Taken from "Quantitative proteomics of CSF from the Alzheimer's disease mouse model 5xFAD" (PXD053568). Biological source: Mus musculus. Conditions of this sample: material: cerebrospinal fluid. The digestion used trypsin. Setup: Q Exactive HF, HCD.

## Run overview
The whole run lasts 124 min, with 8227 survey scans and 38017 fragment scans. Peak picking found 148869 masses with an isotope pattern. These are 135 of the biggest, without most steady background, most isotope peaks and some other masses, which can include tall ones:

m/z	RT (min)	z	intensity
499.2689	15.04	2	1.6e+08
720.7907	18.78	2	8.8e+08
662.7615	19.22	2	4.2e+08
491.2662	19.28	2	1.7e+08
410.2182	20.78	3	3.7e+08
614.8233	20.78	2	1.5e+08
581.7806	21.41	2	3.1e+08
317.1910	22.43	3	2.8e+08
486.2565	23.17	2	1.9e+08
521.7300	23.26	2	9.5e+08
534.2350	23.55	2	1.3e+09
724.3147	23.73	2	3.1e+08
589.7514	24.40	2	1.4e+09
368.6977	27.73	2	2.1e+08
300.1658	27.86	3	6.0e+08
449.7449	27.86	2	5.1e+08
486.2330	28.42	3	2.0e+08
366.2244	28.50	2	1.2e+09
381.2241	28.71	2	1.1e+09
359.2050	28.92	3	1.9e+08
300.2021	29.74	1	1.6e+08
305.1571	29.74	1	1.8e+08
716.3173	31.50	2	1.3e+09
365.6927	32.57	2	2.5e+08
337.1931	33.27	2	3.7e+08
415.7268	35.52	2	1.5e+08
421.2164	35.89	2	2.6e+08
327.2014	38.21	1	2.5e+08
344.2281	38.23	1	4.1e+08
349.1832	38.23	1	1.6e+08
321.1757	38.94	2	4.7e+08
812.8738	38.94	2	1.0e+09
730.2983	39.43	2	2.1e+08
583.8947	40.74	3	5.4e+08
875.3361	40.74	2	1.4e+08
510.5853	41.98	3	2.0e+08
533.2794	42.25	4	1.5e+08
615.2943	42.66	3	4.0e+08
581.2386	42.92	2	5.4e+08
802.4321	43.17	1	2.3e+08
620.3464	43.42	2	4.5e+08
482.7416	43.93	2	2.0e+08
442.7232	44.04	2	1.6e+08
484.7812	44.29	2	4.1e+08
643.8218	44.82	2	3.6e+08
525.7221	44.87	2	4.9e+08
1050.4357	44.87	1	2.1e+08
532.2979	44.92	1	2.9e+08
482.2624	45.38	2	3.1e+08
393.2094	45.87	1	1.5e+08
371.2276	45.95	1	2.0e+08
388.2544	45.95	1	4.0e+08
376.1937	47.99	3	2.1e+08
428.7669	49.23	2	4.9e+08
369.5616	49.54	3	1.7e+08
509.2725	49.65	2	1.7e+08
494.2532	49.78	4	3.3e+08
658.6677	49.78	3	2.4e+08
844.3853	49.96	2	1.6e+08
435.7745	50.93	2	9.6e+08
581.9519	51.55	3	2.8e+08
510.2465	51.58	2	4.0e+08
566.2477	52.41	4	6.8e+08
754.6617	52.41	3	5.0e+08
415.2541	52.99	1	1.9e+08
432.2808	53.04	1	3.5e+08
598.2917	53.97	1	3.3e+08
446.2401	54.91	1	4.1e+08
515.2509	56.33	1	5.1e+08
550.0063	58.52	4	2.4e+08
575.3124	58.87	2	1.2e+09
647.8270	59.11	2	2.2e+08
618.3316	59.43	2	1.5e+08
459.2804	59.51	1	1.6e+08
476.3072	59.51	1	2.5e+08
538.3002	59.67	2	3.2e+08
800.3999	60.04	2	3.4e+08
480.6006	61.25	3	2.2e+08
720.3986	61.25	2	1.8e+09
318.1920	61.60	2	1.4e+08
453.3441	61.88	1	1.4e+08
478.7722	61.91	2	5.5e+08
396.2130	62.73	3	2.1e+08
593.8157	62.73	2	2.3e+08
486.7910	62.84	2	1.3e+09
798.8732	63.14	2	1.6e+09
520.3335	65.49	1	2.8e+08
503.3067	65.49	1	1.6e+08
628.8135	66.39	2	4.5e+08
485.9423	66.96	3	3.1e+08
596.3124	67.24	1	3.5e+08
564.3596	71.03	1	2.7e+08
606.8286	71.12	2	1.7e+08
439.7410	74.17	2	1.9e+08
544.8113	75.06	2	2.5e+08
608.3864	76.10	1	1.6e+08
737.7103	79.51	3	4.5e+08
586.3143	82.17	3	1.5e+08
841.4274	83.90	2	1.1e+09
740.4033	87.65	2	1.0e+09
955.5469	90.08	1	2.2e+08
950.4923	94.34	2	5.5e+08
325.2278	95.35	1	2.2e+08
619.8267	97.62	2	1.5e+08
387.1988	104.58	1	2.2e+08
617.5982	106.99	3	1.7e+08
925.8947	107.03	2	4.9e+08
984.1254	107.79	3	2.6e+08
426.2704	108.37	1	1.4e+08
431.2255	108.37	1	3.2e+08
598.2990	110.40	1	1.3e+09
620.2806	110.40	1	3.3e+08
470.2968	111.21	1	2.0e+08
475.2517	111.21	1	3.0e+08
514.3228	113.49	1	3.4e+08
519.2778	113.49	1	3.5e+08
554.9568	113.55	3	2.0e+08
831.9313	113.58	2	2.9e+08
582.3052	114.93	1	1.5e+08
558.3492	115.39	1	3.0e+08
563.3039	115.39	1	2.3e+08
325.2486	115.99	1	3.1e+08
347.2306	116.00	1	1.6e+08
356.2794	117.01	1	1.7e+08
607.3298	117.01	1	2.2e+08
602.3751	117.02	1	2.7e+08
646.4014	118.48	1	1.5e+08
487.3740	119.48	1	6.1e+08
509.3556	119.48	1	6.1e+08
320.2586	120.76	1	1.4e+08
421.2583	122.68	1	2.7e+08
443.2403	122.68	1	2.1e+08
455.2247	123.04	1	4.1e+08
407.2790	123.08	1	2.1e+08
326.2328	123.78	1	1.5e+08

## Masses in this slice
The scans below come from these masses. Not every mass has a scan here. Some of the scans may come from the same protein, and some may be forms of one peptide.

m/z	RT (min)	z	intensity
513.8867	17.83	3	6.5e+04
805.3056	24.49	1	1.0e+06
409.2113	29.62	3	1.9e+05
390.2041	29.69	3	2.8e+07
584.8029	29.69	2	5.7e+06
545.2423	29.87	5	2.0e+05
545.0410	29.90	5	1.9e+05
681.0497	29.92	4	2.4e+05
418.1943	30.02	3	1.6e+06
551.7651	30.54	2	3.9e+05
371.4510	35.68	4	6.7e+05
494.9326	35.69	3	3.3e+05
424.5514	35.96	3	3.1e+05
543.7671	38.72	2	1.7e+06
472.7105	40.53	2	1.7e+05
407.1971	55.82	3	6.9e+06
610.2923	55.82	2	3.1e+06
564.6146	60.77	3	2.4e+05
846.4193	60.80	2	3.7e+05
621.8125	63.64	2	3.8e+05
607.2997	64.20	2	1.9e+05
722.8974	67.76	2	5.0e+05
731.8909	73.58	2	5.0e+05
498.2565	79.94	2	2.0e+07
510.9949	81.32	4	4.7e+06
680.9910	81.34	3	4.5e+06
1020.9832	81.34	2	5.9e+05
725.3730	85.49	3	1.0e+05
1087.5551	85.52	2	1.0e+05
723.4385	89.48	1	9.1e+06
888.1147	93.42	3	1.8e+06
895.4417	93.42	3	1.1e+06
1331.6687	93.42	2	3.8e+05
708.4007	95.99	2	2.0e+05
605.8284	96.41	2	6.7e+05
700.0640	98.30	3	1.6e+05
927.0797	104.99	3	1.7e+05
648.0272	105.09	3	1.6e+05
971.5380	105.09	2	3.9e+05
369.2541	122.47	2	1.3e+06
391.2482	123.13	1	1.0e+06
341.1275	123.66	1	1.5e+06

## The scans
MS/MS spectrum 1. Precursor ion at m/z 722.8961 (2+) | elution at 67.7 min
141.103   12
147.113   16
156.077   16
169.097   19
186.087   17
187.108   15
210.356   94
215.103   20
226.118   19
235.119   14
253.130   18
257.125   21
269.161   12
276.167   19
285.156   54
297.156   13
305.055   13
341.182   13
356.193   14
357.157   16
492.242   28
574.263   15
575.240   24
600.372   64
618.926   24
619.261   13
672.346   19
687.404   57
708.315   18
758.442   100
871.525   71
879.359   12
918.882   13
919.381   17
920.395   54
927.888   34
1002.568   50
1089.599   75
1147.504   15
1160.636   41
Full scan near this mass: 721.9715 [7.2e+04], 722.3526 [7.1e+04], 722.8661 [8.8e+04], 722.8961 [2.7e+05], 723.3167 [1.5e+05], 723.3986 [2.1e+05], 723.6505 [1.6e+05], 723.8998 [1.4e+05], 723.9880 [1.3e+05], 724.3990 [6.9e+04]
Annotation:
147.113 → y1
600.372 → y6
687.404 → y7
758.442 → y8
871.525 → y9
1002.568 → y10
1089.599 → y11
1160.636 → y12
285.156 → b3
356.193 → b4
574.263 → b6
186.087 → int. GQ
257.125 → int. GQA
341.182 → int. PSGV
Top candidate: VGQASMIASPSGVLK [99%]

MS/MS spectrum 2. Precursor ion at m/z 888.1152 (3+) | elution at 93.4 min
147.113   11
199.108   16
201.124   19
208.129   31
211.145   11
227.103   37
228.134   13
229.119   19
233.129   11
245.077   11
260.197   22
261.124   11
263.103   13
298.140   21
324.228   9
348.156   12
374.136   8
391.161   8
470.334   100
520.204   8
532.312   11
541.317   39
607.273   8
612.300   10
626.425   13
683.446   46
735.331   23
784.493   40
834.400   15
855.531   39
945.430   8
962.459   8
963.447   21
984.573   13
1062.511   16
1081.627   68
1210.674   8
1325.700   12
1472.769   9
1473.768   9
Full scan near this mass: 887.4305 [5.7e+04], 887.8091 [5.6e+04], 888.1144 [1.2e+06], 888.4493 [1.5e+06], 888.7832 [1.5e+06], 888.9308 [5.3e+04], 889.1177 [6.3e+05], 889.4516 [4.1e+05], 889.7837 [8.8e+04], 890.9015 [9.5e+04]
Annotation:
147.113 → y1
260.197 → y2
470.334 → y4
626.425 → y6
683.446 → y7
784.493 → y8
855.531 → y9
984.573 → y10
1081.627 → y11
541.317 → y11²⁺
1210.674 → y12
1325.700 → y13
1472.769 → y14
229.119 → b2
963.447 → b9
1062.511 → b10
532.312 → y11-H2O²⁺
945.430 → b9-H2O
201.124 → a2
199.108 → int. EP-CO
211.145 → int. PI
227.103 → int. EP
228.134 → int. QV
233.129 → int. PY-CO
245.077 → int. DE
261.124 → int. PY
263.103 → int. FD
298.140 → int. PEA
324.228 → int. PIL
348.156 → int. PYS
391.161 → int. QFD
520.204 → int. QFDE
607.273 → int. PYSSTA
1473.768 → y14 M+1
Top candidate: VEPYSSTAQVQFDEPEATGGVPILK [99%]

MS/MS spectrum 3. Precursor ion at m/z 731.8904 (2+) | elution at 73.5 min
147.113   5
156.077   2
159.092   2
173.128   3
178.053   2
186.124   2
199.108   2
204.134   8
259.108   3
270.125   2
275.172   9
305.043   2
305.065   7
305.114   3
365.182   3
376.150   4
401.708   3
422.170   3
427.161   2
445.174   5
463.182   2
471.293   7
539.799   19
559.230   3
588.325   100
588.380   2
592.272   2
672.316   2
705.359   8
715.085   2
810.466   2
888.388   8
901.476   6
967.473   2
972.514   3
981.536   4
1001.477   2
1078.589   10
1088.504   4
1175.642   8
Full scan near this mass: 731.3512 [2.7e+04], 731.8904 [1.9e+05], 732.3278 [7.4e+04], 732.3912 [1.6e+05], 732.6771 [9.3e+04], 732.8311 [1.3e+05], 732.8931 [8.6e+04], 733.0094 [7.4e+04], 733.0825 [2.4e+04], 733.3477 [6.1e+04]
Annotation:
147.113 → y1
204.134 → y2
275.172 → y3
471.293 → y5
810.466 → y8
981.536 → y11
1078.589 → y12
539.799 → y12²⁺
1175.642 → y13
588.325 → y13²⁺
186.124 → y2-H2O
270.125 → b2-H2O
199.108 → int. TP
159.092 → Imm-W
Top candidate: WTPPGGGPELPVAGK [99%]

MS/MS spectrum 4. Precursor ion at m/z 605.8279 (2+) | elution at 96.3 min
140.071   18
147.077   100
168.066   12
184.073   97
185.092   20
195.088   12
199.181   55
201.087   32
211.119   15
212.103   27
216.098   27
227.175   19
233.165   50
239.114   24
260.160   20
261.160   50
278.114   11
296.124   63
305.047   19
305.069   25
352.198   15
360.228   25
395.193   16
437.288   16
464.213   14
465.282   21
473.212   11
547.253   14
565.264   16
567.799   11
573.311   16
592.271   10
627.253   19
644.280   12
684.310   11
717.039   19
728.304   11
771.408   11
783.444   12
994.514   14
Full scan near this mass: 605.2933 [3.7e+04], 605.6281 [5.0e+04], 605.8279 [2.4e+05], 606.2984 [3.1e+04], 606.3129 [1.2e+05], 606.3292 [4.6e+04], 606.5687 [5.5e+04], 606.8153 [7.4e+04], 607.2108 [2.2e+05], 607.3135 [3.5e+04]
Annotation:
147.077 → y1
260.160 → y2
261.160 → b2
360.228 → b3
771.408 → b7-NH3
233.165 → a2
Top candidate: FIVLSNNYLQ [60%]; or none of these [40%]

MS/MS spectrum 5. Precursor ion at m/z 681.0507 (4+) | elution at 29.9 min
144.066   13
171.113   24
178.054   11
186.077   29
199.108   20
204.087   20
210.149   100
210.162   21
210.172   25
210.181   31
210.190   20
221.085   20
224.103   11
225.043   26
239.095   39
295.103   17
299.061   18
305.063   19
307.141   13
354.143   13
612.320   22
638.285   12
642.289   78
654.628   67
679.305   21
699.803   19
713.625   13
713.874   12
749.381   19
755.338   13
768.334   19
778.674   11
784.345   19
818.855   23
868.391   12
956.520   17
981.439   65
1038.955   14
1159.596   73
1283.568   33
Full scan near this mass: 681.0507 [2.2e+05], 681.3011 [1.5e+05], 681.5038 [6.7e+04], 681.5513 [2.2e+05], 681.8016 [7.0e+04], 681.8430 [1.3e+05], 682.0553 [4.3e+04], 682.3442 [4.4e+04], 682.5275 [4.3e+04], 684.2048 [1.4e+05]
Annotation:
612.320 → y6
749.381 → y7
1283.568 → y11
642.289 → y11²⁺
699.803 → y12²⁺
818.855 → y14²⁺
868.391 → y15²⁺
981.439 → y17²⁺
654.628 → y17³⁺
755.338 → y20³⁺
784.345 → y21³⁺
768.334 → b15²⁺
354.143 → int. THD
679.305 → int. PEVTHD
Top candidate: DGPTSSTNPEVTHDPC[+57.0215]NYHSHGGVR [90%]

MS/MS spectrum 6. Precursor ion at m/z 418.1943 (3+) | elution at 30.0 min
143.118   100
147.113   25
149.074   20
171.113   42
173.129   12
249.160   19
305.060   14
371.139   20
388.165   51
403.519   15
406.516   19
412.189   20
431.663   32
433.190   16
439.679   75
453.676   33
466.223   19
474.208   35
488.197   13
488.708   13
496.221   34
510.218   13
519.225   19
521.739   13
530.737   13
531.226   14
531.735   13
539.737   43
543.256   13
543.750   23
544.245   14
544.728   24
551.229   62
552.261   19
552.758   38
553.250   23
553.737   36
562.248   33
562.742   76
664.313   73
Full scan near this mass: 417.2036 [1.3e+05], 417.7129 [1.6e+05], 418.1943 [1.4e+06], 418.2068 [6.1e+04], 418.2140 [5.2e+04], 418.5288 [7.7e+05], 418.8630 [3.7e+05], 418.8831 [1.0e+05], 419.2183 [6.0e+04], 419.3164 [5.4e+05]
Annotation: no ion series assigned
Top candidate: unknown

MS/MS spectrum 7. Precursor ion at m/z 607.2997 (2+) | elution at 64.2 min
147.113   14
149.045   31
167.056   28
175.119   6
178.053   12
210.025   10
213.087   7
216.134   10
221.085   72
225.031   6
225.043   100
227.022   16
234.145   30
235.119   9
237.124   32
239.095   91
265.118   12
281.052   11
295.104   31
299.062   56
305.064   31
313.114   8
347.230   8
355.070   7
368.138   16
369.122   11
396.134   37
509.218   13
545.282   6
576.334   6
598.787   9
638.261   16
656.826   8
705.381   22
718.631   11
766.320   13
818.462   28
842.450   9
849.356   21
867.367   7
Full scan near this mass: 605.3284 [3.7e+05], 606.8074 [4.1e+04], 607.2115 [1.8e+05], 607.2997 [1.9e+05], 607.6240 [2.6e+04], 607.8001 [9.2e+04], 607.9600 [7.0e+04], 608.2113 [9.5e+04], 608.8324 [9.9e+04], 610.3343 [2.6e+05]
Annotation:
147.113 → y1
234.145 → y2
347.230 → y3
576.334 → y5
705.381 → y6
818.462 → y7
396.134 → b3
509.218 → b4
638.261 → b5
766.320 → b6
867.367 → b7
216.134 → y2-H2O
849.356 → b7-H2O
368.138 → a3
598.787 → p-NH3²⁺
Top candidate: M[+15.9949]Q[-17.0265]HLEQTLSK [65%]; or MQ[-17.0265]H[+15.9949]LEQTLSK [5%]; or none of these [30%]

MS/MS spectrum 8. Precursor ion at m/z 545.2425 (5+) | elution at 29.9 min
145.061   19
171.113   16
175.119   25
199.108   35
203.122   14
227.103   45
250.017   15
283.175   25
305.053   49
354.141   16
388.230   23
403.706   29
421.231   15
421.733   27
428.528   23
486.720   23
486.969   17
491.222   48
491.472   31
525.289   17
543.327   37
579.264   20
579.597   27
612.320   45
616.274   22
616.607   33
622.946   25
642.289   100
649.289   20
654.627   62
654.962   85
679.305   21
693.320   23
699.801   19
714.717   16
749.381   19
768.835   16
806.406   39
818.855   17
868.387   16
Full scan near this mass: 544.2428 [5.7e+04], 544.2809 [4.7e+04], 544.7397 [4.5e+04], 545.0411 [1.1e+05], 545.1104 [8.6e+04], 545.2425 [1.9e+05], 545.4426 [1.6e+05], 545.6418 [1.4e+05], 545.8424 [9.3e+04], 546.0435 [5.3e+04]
Annotation:
175.119 → y1
388.230 → y4
525.289 → y5
612.320 → y6
749.381 → y7
642.289 → y11²⁺
428.528 → y11³⁺
699.801 → y12²⁺
818.855 → y14²⁺
868.387 → y15²⁺
579.264 → y15³⁺
654.627 → y17³⁺
491.222 → y22⁵⁺
145.061 → a2
354.141 → int. THD
679.305 → int. PEVTHD
579.597 → y15³⁺ M+1
654.962 → y17³⁺ M+1
Top candidate: DGPTSSTNPEVTHDPC[+57.0215]NYHSHGGVR picked at isotope +1 [90%]

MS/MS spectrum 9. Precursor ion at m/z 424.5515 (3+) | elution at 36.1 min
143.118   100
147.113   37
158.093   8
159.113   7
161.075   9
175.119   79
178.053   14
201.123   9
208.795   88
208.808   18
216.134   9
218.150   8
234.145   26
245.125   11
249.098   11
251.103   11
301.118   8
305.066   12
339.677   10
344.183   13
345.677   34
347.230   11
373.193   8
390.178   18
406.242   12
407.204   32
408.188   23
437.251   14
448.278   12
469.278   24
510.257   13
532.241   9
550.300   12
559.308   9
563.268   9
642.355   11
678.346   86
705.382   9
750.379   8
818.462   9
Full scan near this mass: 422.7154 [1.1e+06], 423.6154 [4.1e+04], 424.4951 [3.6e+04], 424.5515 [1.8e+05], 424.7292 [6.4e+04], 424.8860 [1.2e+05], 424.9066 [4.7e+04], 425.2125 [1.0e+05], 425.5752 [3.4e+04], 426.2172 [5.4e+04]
Annotation:
147.113 → y1
234.145 → y2
347.230 → y3
448.278 → y4
705.382 → y6
818.462 → y7
563.268 → b9²⁺
216.134 → y2-H2O
559.308 → y5-NH3
161.075 → a1
Top candidate: [+57.0215]-MQHLEQTLSK [45%]; or MQH[+57.0215]LEQTLSK [25%]; or none of these [30%]

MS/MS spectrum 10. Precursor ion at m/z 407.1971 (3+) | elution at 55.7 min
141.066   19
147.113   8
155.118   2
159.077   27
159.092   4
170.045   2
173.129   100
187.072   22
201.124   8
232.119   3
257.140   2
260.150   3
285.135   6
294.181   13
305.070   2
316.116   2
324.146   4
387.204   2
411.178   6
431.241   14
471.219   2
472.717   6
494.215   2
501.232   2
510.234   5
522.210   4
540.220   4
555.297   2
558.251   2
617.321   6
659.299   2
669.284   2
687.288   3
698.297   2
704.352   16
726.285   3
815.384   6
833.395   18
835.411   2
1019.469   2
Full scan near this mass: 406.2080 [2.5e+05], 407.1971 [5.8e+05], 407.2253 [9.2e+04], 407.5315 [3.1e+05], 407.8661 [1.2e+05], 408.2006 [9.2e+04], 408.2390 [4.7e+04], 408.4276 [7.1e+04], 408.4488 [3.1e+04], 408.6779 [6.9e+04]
Annotation:
147.113 → y1
294.181 → y2
431.241 → y3
617.321 → y4
704.352 → y5
833.395 → y6
1019.469 → y8
510.234 → y8²⁺
201.124 → b2
815.384 → y6-H2O
472.717 → y7-H2O²⁺
501.232 → y8-H2O²⁺
173.129 → a2
159.077 → int. GE-CO
187.072 → int. GE
257.140 → int. HF-CO
285.135 → int. HF
316.116 → int. GEE
324.146 → int. WH
411.178 → int. SWH
540.220 → int. ESWH
159.092 → Imm-W
Top candidate: SLGEESWHFK [99%]

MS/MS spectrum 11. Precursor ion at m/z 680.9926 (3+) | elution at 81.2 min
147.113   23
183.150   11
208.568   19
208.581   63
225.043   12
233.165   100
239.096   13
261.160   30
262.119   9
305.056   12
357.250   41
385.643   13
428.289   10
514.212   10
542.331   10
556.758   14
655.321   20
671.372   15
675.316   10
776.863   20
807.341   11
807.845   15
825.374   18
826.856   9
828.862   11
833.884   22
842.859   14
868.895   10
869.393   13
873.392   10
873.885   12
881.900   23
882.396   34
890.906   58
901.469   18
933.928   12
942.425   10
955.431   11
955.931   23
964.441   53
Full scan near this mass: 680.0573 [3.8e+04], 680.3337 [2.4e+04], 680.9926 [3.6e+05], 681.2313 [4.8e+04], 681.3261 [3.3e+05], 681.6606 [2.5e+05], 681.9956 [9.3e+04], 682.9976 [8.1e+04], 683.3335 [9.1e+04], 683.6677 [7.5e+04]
Annotation:
147.113 → y1
357.250 → y3
428.289 → y4
542.331 → y5
671.372 → y6
901.469 → y8
776.863 → y15²⁺
833.884 → y16²⁺
890.906 → y17²⁺
964.441 → y18²⁺
261.160 → b2
825.374 → y16-NH3²⁺
881.900 → y17-H2O²⁺
882.396 → y17-NH3²⁺
955.431 → y18-H2O²⁺
955.931 → y18-NH3²⁺
233.165 → a2
675.316 → p-NH3³⁺
262.119 → int. FN
Top candidate: IFNNGADLSGITEENAPLK and a calcium ion in place of two protons (+37.947 Da), position not fixed by the fragments [90%]

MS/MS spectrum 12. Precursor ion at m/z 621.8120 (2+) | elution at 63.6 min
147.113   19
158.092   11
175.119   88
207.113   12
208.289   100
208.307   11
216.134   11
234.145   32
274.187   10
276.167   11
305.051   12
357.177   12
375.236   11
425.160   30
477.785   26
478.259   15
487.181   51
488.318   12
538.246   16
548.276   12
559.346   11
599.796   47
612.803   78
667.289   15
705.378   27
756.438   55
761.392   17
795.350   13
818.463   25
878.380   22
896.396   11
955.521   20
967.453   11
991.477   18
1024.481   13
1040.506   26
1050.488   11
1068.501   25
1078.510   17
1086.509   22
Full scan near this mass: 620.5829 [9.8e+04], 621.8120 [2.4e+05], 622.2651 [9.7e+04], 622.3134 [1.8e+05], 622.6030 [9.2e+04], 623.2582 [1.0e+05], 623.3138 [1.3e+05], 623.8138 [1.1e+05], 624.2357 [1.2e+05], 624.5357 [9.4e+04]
Annotation:
147.113 → y1
234.145 → y2
705.378 → y6
818.463 → y7
955.521 → y8
425.160 → b3
538.246 → b4
667.289 → b5
795.350 → b6
896.396 → b7
216.134 → y2-H2O
878.380 → b7-H2O
991.477 → b8-H2O
1078.510 → b9-H2O
612.803 → p-H2O²⁺
Top candidate: [+27.9949]-MQHLEQTLSK [80%]; or none of these [20%]

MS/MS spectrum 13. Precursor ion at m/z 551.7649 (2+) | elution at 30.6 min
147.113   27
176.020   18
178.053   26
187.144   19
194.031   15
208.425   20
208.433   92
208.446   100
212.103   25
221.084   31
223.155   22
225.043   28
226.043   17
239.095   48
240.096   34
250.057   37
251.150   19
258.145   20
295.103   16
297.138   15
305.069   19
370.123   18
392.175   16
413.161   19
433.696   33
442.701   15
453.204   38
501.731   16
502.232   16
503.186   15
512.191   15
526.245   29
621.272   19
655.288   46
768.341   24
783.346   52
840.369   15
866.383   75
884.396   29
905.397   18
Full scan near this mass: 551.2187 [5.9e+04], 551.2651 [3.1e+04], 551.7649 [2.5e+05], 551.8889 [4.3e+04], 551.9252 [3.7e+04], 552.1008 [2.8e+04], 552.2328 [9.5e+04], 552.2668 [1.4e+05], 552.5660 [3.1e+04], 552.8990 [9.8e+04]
Annotation:
413.161 → b3
526.245 → b4
655.288 → b5
783.346 → b6
392.175 → b6²⁺
884.396 → b7
442.701 → b7²⁺
212.103 → b2-CH4SO
866.383 → b7-H2O
433.696 → b7-H2O²⁺
Top candidate: M[+15.9949]QHLEQTLS [90%]; or MQH[+15.9949]LEQTLS [5%]

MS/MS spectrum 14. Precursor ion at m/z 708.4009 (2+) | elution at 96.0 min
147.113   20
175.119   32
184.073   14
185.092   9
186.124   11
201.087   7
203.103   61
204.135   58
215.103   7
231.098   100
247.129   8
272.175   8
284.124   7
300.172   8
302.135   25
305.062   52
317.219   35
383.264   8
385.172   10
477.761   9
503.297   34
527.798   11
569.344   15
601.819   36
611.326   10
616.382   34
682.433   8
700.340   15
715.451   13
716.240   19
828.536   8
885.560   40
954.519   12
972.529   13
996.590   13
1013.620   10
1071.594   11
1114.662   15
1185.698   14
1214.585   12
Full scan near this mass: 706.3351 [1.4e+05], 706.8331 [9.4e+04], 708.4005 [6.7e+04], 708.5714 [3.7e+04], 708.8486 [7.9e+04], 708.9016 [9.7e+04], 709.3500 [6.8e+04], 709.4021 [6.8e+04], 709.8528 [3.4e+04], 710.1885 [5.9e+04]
Annotation:
147.113 → y1
204.135 → y2
317.219 → y3
503.297 → y4
616.382 → y5
715.451 → y6
828.536 → y7
885.560 → y8
1013.620 → y9
1114.662 → y10
1185.698 → y11
231.098 → b2
302.135 → b3
186.124 → y2-H2O
996.590 → y9-NH3
284.124 → b3-H2O
385.172 → b4-H2O
203.103 → a2
201.087 → int. EA
272.175 → int. LW-CO
300.172 → int. LW
383.264 → int. GLVL
Top candidate: TEATQGLVLWIGK [99%]

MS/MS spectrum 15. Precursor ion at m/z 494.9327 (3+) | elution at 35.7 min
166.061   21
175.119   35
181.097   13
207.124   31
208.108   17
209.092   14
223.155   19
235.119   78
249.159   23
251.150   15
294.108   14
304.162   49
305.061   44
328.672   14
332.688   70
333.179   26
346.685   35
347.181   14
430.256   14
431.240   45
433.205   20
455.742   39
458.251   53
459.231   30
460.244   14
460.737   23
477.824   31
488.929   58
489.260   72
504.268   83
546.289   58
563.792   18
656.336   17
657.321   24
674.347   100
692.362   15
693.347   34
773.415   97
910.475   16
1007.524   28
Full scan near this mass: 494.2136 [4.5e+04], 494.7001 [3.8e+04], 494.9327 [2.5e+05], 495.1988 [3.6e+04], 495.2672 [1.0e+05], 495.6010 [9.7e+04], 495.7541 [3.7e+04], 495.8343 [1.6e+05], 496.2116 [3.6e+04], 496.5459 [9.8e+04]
Annotation:
175.119 → y1
304.162 → y2
433.205 → y3
546.289 → y4
674.347 → y5
773.415 → y6
910.475 → y7
455.742 → y7²⁺
1007.524 → y8
504.268 → y8²⁺
656.336 → y5-H2O
657.321 → y5-NH3
328.672 → y5-H2O²⁺
563.792 → y9-H2O²⁺
208.108 → b2-H2O
209.092 → b2-NH3
458.251 → b4-H2O
459.231 → b4-NH3
692.362 → b6-H2O
693.347 → b6-NH3
346.685 → b6-H2O²⁺
347.181 → b6-NH3²⁺
460.737 → b8-NH3²⁺
488.929 → p-H2O³⁺
489.260 → p-NH3³⁺
207.124 → int. HP-CO
223.155 → int. LH-CO
235.119 → int. HP
251.150 → int. LH
Top candidate: QPLHPHVQLEER [99%]

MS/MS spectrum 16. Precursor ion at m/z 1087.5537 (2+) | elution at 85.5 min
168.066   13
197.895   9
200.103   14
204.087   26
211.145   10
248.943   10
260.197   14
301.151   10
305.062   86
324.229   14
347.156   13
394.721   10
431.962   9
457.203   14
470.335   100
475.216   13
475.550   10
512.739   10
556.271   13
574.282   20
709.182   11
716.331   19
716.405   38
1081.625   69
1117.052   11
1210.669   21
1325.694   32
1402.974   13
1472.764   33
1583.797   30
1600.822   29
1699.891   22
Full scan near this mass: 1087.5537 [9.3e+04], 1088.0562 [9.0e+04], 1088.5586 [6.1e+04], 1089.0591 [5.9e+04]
Relative to scan 2, this peptide measures about 488.23 Da lighter. The peaks in common include scan 2's y2, y4, y11, y12, y13 and y14. Shifted by that mass: that scan's b9 to 475.216 (b5 here), b10 to 574.282 (b6 here).
Annotation:
260.197 → y2
470.335 → y4
1081.625 → y11
1210.669 → y12
1325.694 → y13
1472.764 → y14
1600.822 → y15
1699.891 → y16
347.156 → b4
475.216 → b5
574.282 → b6
1583.797 → y15-NH3
457.203 → b5-H2O
556.271 → b6-H2O
200.103 → int. AQ
211.145 → int. PI
301.151 → int. TAQ
324.229 → int. PIL
Top candidate: SSTAQVQFDEPEATGGVPILK [90%]

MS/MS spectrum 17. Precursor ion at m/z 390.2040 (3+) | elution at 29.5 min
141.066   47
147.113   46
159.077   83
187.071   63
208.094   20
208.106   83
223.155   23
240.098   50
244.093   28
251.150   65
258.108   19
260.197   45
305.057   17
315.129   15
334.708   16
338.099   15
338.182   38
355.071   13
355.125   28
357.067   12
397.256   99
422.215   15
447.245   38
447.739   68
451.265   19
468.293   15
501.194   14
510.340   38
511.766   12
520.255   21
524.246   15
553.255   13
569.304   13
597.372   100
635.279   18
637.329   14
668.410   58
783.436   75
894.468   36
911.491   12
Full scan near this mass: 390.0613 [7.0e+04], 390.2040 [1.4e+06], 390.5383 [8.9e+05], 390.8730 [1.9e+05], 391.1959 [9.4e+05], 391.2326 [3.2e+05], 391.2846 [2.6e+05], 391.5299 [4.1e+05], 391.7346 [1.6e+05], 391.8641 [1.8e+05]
Annotation:
147.113 → y1
260.197 → y2
397.256 → y3
510.340 → y4
597.372 → y5
668.410 → y6
334.708 → y6²⁺
783.436 → y7
911.491 → y8
258.108 → b3
501.194 → b5
894.468 → y8-NH3
447.245 → y8-H2O²⁺
447.739 → y8-NH3²⁺
511.766 → y9-H2O²⁺
240.098 → b3-H2O
141.066 → int. AS-H2O
159.077 → int. AS
187.071 → int. GE
223.155 → int. IH-CO
244.093 → int. QD
251.150 → int. IH
315.129 → int. GEQ
338.182 → int. SIH
451.265 → int. SIHL
Top candidate: AGEQDASIHLK [99%]

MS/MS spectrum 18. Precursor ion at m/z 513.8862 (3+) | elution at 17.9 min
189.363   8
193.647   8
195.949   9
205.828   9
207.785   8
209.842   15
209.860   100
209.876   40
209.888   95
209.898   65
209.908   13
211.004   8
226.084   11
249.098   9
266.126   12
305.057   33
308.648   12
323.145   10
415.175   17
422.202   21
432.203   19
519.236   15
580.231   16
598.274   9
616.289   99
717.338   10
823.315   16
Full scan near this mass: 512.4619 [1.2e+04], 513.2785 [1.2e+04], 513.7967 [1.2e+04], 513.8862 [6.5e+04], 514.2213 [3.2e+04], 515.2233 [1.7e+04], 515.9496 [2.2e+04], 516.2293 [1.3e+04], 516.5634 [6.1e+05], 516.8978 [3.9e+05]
Annotation:
432.203 → y3
519.236 → y4
616.289 → y5
308.648 → y5²⁺
717.338 → y6
266.126 → b2
323.145 → b3
580.231 → b5
823.315 → b7
415.175 → y3-NH3
598.274 → y5-H2O
249.098 → b2-NH3
Top candidate: HQGPC[+57.0215]DQTPSPC[+57.0215]R [99%]

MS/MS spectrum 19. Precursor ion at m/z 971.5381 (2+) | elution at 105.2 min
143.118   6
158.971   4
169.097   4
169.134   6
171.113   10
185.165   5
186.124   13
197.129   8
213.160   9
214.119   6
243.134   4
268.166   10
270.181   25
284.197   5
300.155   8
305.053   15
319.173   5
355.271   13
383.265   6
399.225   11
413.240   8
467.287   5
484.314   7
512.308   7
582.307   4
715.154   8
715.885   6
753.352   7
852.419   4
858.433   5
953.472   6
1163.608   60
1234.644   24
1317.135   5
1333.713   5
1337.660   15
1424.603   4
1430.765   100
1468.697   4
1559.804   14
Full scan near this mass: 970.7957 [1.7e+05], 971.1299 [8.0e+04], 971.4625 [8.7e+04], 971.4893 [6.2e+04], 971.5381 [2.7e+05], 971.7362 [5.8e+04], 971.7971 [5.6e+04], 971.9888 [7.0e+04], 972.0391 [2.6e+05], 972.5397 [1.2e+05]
Annotation:
319.173 → y3
753.352 → y7
852.419 → y8
953.472 → y9
1163.608 → y11
582.307 → y11²⁺
1234.644 → y12
1333.713 → y13
1430.765 → y14
715.885 → y14²⁺
1559.804 → y15
213.160 → b2
270.181 → b3
383.265 → b4
512.308 → b5
185.165 → a2
355.271 → a4
484.314 → a5
143.118 → int. LG-CO
169.097 → int. AP
169.134 → int. PV-CO
171.113 → int. LG
197.129 → int. PV
243.134 → int. LE
268.166 → int. PVA
284.197 → int. LGL
300.155 → int. GLE
413.240 → int. LGLE
Top candidate: VLGLEPVAPLTVYAAEGSR [99%]

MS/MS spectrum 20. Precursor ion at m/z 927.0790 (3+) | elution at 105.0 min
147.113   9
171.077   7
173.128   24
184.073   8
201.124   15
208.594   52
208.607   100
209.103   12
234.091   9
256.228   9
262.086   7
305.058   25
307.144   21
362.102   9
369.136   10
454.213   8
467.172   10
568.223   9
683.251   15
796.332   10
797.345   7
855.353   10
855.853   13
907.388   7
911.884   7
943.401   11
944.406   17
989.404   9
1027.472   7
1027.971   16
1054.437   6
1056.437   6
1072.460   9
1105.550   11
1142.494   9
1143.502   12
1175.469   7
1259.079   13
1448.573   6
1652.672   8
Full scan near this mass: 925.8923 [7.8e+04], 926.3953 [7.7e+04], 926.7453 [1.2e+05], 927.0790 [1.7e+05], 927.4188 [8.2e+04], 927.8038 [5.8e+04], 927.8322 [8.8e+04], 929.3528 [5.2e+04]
Annotation:
147.113 → y1
307.144 → y2
454.213 → y3
989.404 → y8
1175.469 → y10
1448.573 → y13
1027.971 → y19²⁺
1259.079 → y23²⁺
262.086 → b2
234.091 → a2
Top candidate: C[+57.0215]TTDFVALTAHLN[+0.9840]SAADGFDSEFC[+57.0215]K picked at isotope +1 [75%]; or C[+57.0215]TTDFVALTAHLNSAADGFDSEFC[+57.0215]K picked at isotope +2 [15%]

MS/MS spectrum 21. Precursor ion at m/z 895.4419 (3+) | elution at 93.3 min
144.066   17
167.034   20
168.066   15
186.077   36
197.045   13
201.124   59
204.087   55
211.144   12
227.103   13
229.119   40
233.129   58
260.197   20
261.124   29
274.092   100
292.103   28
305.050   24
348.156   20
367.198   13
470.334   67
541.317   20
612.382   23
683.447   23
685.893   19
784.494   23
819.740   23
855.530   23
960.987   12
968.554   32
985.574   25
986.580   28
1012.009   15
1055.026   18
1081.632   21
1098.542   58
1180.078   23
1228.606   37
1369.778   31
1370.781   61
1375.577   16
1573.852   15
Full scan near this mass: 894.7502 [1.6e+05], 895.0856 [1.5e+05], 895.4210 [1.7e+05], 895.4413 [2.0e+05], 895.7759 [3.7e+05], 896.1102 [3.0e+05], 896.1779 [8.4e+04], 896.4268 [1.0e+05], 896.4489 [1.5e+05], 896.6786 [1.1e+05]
Annotation:
260.197 → y2
470.334 → y4
683.447 → y7
784.494 → y8
855.530 → y9
1081.632 → y11
541.317 → y11²⁺
960.987 → y18²⁺
1055.026 → y20²⁺
1098.542 → y21²⁺
1180.078 → y22²⁺
1228.606 → y23²⁺
229.119 → b2
201.124 → a2
348.156 → int. PYS
Top candidate: VEPYSSTAQVQFDEPEATGGVPILK with a sodium ion in place of a proton (+21.982 Da) (unlocalised) [40%]; or none of these [60%]

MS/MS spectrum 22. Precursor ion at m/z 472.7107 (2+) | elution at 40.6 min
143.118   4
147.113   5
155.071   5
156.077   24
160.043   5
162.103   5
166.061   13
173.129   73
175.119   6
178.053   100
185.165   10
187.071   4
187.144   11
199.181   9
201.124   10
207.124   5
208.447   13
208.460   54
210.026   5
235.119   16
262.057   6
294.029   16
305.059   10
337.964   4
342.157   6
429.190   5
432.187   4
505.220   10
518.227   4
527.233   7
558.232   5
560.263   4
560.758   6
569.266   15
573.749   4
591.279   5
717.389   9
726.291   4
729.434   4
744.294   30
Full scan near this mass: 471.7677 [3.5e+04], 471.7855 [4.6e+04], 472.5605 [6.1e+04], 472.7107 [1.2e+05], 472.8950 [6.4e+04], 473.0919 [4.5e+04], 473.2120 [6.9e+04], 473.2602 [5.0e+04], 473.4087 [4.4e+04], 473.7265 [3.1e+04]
Against scan 10, the neutral mass is about 275.16 Da lighter. The peaks in common include scan 10's b2. Shifted by that mass: that scan's y3 to 156.077 (y1 here), y4 to 342.157 (y2 here), y5 to 429.190 (y3 here), y6 to 558.232 (y4 here), y8 to 744.294 (y6 here).
Annotation:
156.077 → y1
342.157 → y2
429.190 → y3
558.232 → y4
744.294 → y6
201.124 → b2
726.291 → y6-H2O
173.129 → a2
Top candidate: SLGEESWH [99%]

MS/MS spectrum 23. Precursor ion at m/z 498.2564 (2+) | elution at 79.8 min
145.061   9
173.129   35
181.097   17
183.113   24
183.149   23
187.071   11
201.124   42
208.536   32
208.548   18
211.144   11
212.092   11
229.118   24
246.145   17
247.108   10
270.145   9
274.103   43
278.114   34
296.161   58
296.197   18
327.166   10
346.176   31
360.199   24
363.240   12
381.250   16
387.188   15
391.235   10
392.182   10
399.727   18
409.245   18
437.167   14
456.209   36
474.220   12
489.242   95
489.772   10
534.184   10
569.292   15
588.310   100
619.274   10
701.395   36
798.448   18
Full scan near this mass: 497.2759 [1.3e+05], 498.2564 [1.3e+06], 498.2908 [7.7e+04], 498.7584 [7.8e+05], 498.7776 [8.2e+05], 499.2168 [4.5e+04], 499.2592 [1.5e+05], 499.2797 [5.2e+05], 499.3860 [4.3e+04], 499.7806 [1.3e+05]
Annotation:
246.145 → y2
201.124 → b2
229.118 → y2-NH3
392.182 → y3-NH3
183.113 → b2-H2O
296.197 → b3-H2O
569.292 → b6-H2O
173.129 → a2
489.242 → p-H2O²⁺
274.103 → int. SGE
387.188 → int. ISGE
437.167 → int. SGEY
Top candidate: LSISGEYNL [60%]; or none of these [40%]

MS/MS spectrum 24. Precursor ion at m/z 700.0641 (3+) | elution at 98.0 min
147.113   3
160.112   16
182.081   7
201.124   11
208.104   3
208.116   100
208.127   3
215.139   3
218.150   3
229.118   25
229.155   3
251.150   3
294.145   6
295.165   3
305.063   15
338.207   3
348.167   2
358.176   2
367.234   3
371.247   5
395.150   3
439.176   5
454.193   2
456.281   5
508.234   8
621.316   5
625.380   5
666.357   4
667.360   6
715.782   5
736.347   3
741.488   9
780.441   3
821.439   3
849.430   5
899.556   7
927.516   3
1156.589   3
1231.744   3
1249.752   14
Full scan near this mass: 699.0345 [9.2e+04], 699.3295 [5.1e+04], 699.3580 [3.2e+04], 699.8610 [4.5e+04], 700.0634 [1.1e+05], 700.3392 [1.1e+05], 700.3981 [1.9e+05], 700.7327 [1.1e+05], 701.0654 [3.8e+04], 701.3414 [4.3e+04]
Annotation:
147.113 → y1
218.150 → y2
741.488 → y7
371.247 → y7²⁺
899.556 → y9
1249.752 → y13
625.380 → y13²⁺
229.118 → b2
736.347 → b6
849.430 → b7
1231.744 → y13-H2O
201.124 → a2
821.439 → a7
395.150 → int. PC[+57.0215]H
508.234 → int. LPC[+57.0215]H
Top candidate: VELPC[+57.0215]HLPPGVGTPSLLIAK [90%]

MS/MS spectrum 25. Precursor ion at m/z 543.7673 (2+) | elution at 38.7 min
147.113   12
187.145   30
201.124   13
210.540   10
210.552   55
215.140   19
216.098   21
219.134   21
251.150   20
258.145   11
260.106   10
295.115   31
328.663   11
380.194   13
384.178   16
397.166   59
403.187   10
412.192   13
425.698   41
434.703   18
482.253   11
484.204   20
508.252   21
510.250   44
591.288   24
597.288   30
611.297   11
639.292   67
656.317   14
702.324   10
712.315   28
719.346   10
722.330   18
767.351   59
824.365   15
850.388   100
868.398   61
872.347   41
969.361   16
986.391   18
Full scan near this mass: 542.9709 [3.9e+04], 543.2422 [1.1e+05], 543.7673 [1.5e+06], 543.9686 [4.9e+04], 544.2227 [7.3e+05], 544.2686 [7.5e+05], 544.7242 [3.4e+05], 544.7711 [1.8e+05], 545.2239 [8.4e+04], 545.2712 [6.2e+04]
Compared with scan 13, this peptide measures about 16.00 Da lighter. Shifted by that mass, divided by the ion's charge: that scan's b3 to 397.166, b4 to 510.250, b5 to 639.292, b6 to 767.351, b6²⁺ to 384.178.
Annotation:
219.134 → y2
260.106 → b2
397.166 → b3
510.250 → b4
639.292 → b5
767.351 → b6
384.178 → b6²⁺
868.398 → b7
434.703 → b7²⁺
201.124 → y2-H2O
850.388 → b7-H2O
425.698 → b7-H2O²⁺
482.253 → a4
611.297 → a5
187.145 → int. TL-CO
215.140 → int. TL
251.150 → int. HL
380.194 → int. HLE
508.252 → int. QHLE
Top candidate: MQHLEQTLS [99%]

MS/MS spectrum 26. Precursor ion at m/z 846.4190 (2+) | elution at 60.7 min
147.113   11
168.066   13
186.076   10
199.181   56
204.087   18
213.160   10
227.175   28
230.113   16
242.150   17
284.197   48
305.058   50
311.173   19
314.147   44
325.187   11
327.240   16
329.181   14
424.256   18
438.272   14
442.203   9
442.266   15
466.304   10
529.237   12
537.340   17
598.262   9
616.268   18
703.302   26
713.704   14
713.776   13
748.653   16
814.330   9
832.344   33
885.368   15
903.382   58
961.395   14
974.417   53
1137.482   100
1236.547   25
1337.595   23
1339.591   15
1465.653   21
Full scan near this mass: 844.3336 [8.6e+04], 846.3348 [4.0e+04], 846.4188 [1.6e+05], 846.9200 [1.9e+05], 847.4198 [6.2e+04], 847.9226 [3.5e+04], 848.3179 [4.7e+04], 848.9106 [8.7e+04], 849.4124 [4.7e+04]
Annotation:
314.147 → y3
442.203 → y5
529.237 → y6
616.268 → y7
703.302 → y8
832.344 → y9
903.382 → y10
974.417 → y11
1137.482 → y12
1236.547 → y13
1337.595 → y14
1465.653 → y16
227.175 → b2
284.197 → b3
598.262 → y7-H2O
814.330 → y9-H2O
885.368 → y10-H2O
438.272 → b5-H2O
537.340 → b6-H2O
199.181 → a2
230.113 → int. GAT
242.150 → int. LGA
329.181 → int. GATV
Top candidate: LLGATVYAAESSSGAHSA [99%]

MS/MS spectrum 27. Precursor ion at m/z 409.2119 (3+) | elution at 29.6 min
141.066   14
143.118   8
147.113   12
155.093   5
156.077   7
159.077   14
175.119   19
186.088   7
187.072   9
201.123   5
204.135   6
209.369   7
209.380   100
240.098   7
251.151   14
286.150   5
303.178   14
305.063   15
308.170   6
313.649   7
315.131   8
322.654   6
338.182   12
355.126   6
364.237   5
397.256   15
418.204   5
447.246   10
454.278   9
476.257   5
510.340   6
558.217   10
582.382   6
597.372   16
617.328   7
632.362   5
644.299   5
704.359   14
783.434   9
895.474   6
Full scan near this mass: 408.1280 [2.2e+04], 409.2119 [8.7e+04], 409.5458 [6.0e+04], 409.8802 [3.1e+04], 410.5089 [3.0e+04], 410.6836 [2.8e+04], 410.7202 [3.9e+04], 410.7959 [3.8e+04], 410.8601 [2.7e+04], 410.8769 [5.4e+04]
Compared with scan 17, this peptide measures about 57.02 Da heavier. Shared peaks include that scan's y1, y3, y4, y5 and y7. Shifted by that mass: scan 17's b3 to 315.131, b5 to 558.217.
Annotation:
147.113 → y1
397.256 → y3
510.340 → y4
597.372 → y5
783.434 → y7
186.088 → b2
315.131 → b3
558.217 → b5
447.246 → y8-H2O²⁺
338.182 → int. SIH
364.237 → int. IHL
Top candidate: [+57.0215]-AGEQDASIHLK [70%]; or none of these [30%]

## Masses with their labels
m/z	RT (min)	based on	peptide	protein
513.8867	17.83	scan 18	HQGPC[+57.0215]DQTPSPC[+57.0215]R	Agrn
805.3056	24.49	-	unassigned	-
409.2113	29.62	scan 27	[+57.0215]-AGEQDASIHLK (uncertain)	Ncam1, if the peptide is right
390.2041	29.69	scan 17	AGEQDASIHLK	Ncam1
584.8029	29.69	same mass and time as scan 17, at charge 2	AGEQDASIHLK	Ncam1
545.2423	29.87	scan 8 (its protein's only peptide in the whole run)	DGPTSSTNPEVTHDPC[+57.0215]NYHSHGGVR picked at isotope +1	Rgmb (rests on one peptide)
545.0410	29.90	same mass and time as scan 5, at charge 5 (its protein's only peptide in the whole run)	DGPTSSTNPEVTHDPC[+57.0215]NYHSHGGVR	Rgmb (rests on one peptide)
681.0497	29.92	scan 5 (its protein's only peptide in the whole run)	DGPTSSTNPEVTHDPC[+57.0215]NYHSHGGVR	Rgmb (rests on one peptide)
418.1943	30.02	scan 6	unassigned	-
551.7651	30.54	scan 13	M[+15.9949]QHLEQTLS (site uncertain)	Serpina1c (or a close relative)
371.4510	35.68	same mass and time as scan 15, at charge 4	QPLHPHVQLEER	Lag3
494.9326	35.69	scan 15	QPLHPHVQLEER	Lag3
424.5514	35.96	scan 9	[+57.0215]-MQHLEQTLSK (only a guess)	Serpina1c (or a close relative), if the peptide is right
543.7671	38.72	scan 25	MQHLEQTLS	Serpina1c (or a close relative)
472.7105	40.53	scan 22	SLGEESWH	Ncam1
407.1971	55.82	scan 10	SLGEESWHFK	Ncam1
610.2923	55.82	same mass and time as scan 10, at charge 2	SLGEESWHFK	Ncam1
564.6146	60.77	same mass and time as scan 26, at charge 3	LLGATVYAAESSSGAHSA	Lag3
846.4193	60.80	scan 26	LLGATVYAAESSSGAHSA	Lag3
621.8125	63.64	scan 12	[+27.9949]-MQHLEQTLSK (uncertain)	Serpina1c (or a close relative), if the peptide is right
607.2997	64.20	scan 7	M[+15.9949]Q[-17.0265]HLEQTLSK (uncertain)	Serpina1c (or a close relative), if the peptide is right
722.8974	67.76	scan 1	VGQASMIASPSGVLK	Lag3
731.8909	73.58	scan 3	WTPPGGGPELPVAGK	Lag3
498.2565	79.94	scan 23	LSISGEYNL (uncertain)	Serpina1c (or a close relative), if the peptide is right
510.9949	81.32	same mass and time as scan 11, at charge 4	IFNNGADLSGITEENAPLK plus a calcium ion in place of two protons (+37.947 Da), site not determined	Serpina1c (or a close relative)
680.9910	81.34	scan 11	IFNNGADLSGITEENAPLK plus a calcium ion in place of two protons (+37.947 Da), site not determined	Serpina1c (or a close relative)
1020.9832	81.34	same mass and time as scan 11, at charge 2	IFNNGADLSGITEENAPLK, carrying a calcium ion in place of two protons (+37.947 Da) at an undetermined site	Serpina1c (or a close relative)
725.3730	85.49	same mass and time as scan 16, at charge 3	SSTAQVQFDEPEATGGVPILK	Ncam1
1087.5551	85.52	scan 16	SSTAQVQFDEPEATGGVPILK	Ncam1
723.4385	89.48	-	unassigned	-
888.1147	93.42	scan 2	VEPYSSTAQVQFDEPEATGGVPILK	Ncam1
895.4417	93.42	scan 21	VEPYSSTAQVQFDEPEATGGVPILK with a sodium ion in place of a proton (+21.982 Da); the site is not settled (only a guess)	Ncam1, if the peptide is right
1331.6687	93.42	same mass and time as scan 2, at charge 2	VEPYSSTAQVQFDEPEATGGVPILK	Ncam1
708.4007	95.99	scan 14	TEATQGLVLWIGK	Agrn
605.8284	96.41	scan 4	FIVLSNNYLQ (uncertain)	Ncam1, if the peptide is right
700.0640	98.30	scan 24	VELPC[+57.0215]HLPPGVGTPSLLIAK	Lag3
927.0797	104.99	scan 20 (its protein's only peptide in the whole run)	C[+57.0215]TTDFVALTAHLN[+0.9840]SAADGFDSEFC[+57.0215]K picked at isotope +1 (uncertain)	Rgmb (rests on one peptide)
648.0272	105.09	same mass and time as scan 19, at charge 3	VLGLEPVAPLTVYAAEGSR	Lag3
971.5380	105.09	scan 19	VLGLEPVAPLTVYAAEGSR	Lag3
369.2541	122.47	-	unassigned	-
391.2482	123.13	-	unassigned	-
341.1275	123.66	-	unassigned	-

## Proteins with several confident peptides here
- Scans 1, 3, 15, 19, 24 and 26: 6 peptides of Lymphocyte activation gene 3 protein (Lag3, Q61790). These scans cover residues 110-121, 162-176, 253-306 and 413-430 of its 521 residues.
- Scans 2, 10, 16, 17 and 22: 5 peptides of Neural cell adhesion molecule 1 (Ncam1, P13595). These scans cover residues 294-304, 509-533 and 540-549 of its 1115 residues. Scans 4, 21 and 27 may belong here too.
- Scans 5, 8 and 20: 2 peptides of Repulsive guidance molecule B (Rgmb, Q7TQ33). These scans cover residues 62-86 and 127-151 of its 436 residues.
- Scans 11, 13 and 25: 2 peptides of Alpha-1-antitrypsin 1-3 (Serpina1c, Q00896). These scans cover residues 278-286 and 329-347 of its 412 residues. Each could also come from a close relative. Scans 7, 9, 12 and 23 may belong here too.
- Scans 14 and 18: 2 peptides of Agrin (Agrn, A2ASQ1). These scans cover residues 352-364 and 1804-1816 of its 1950 residues.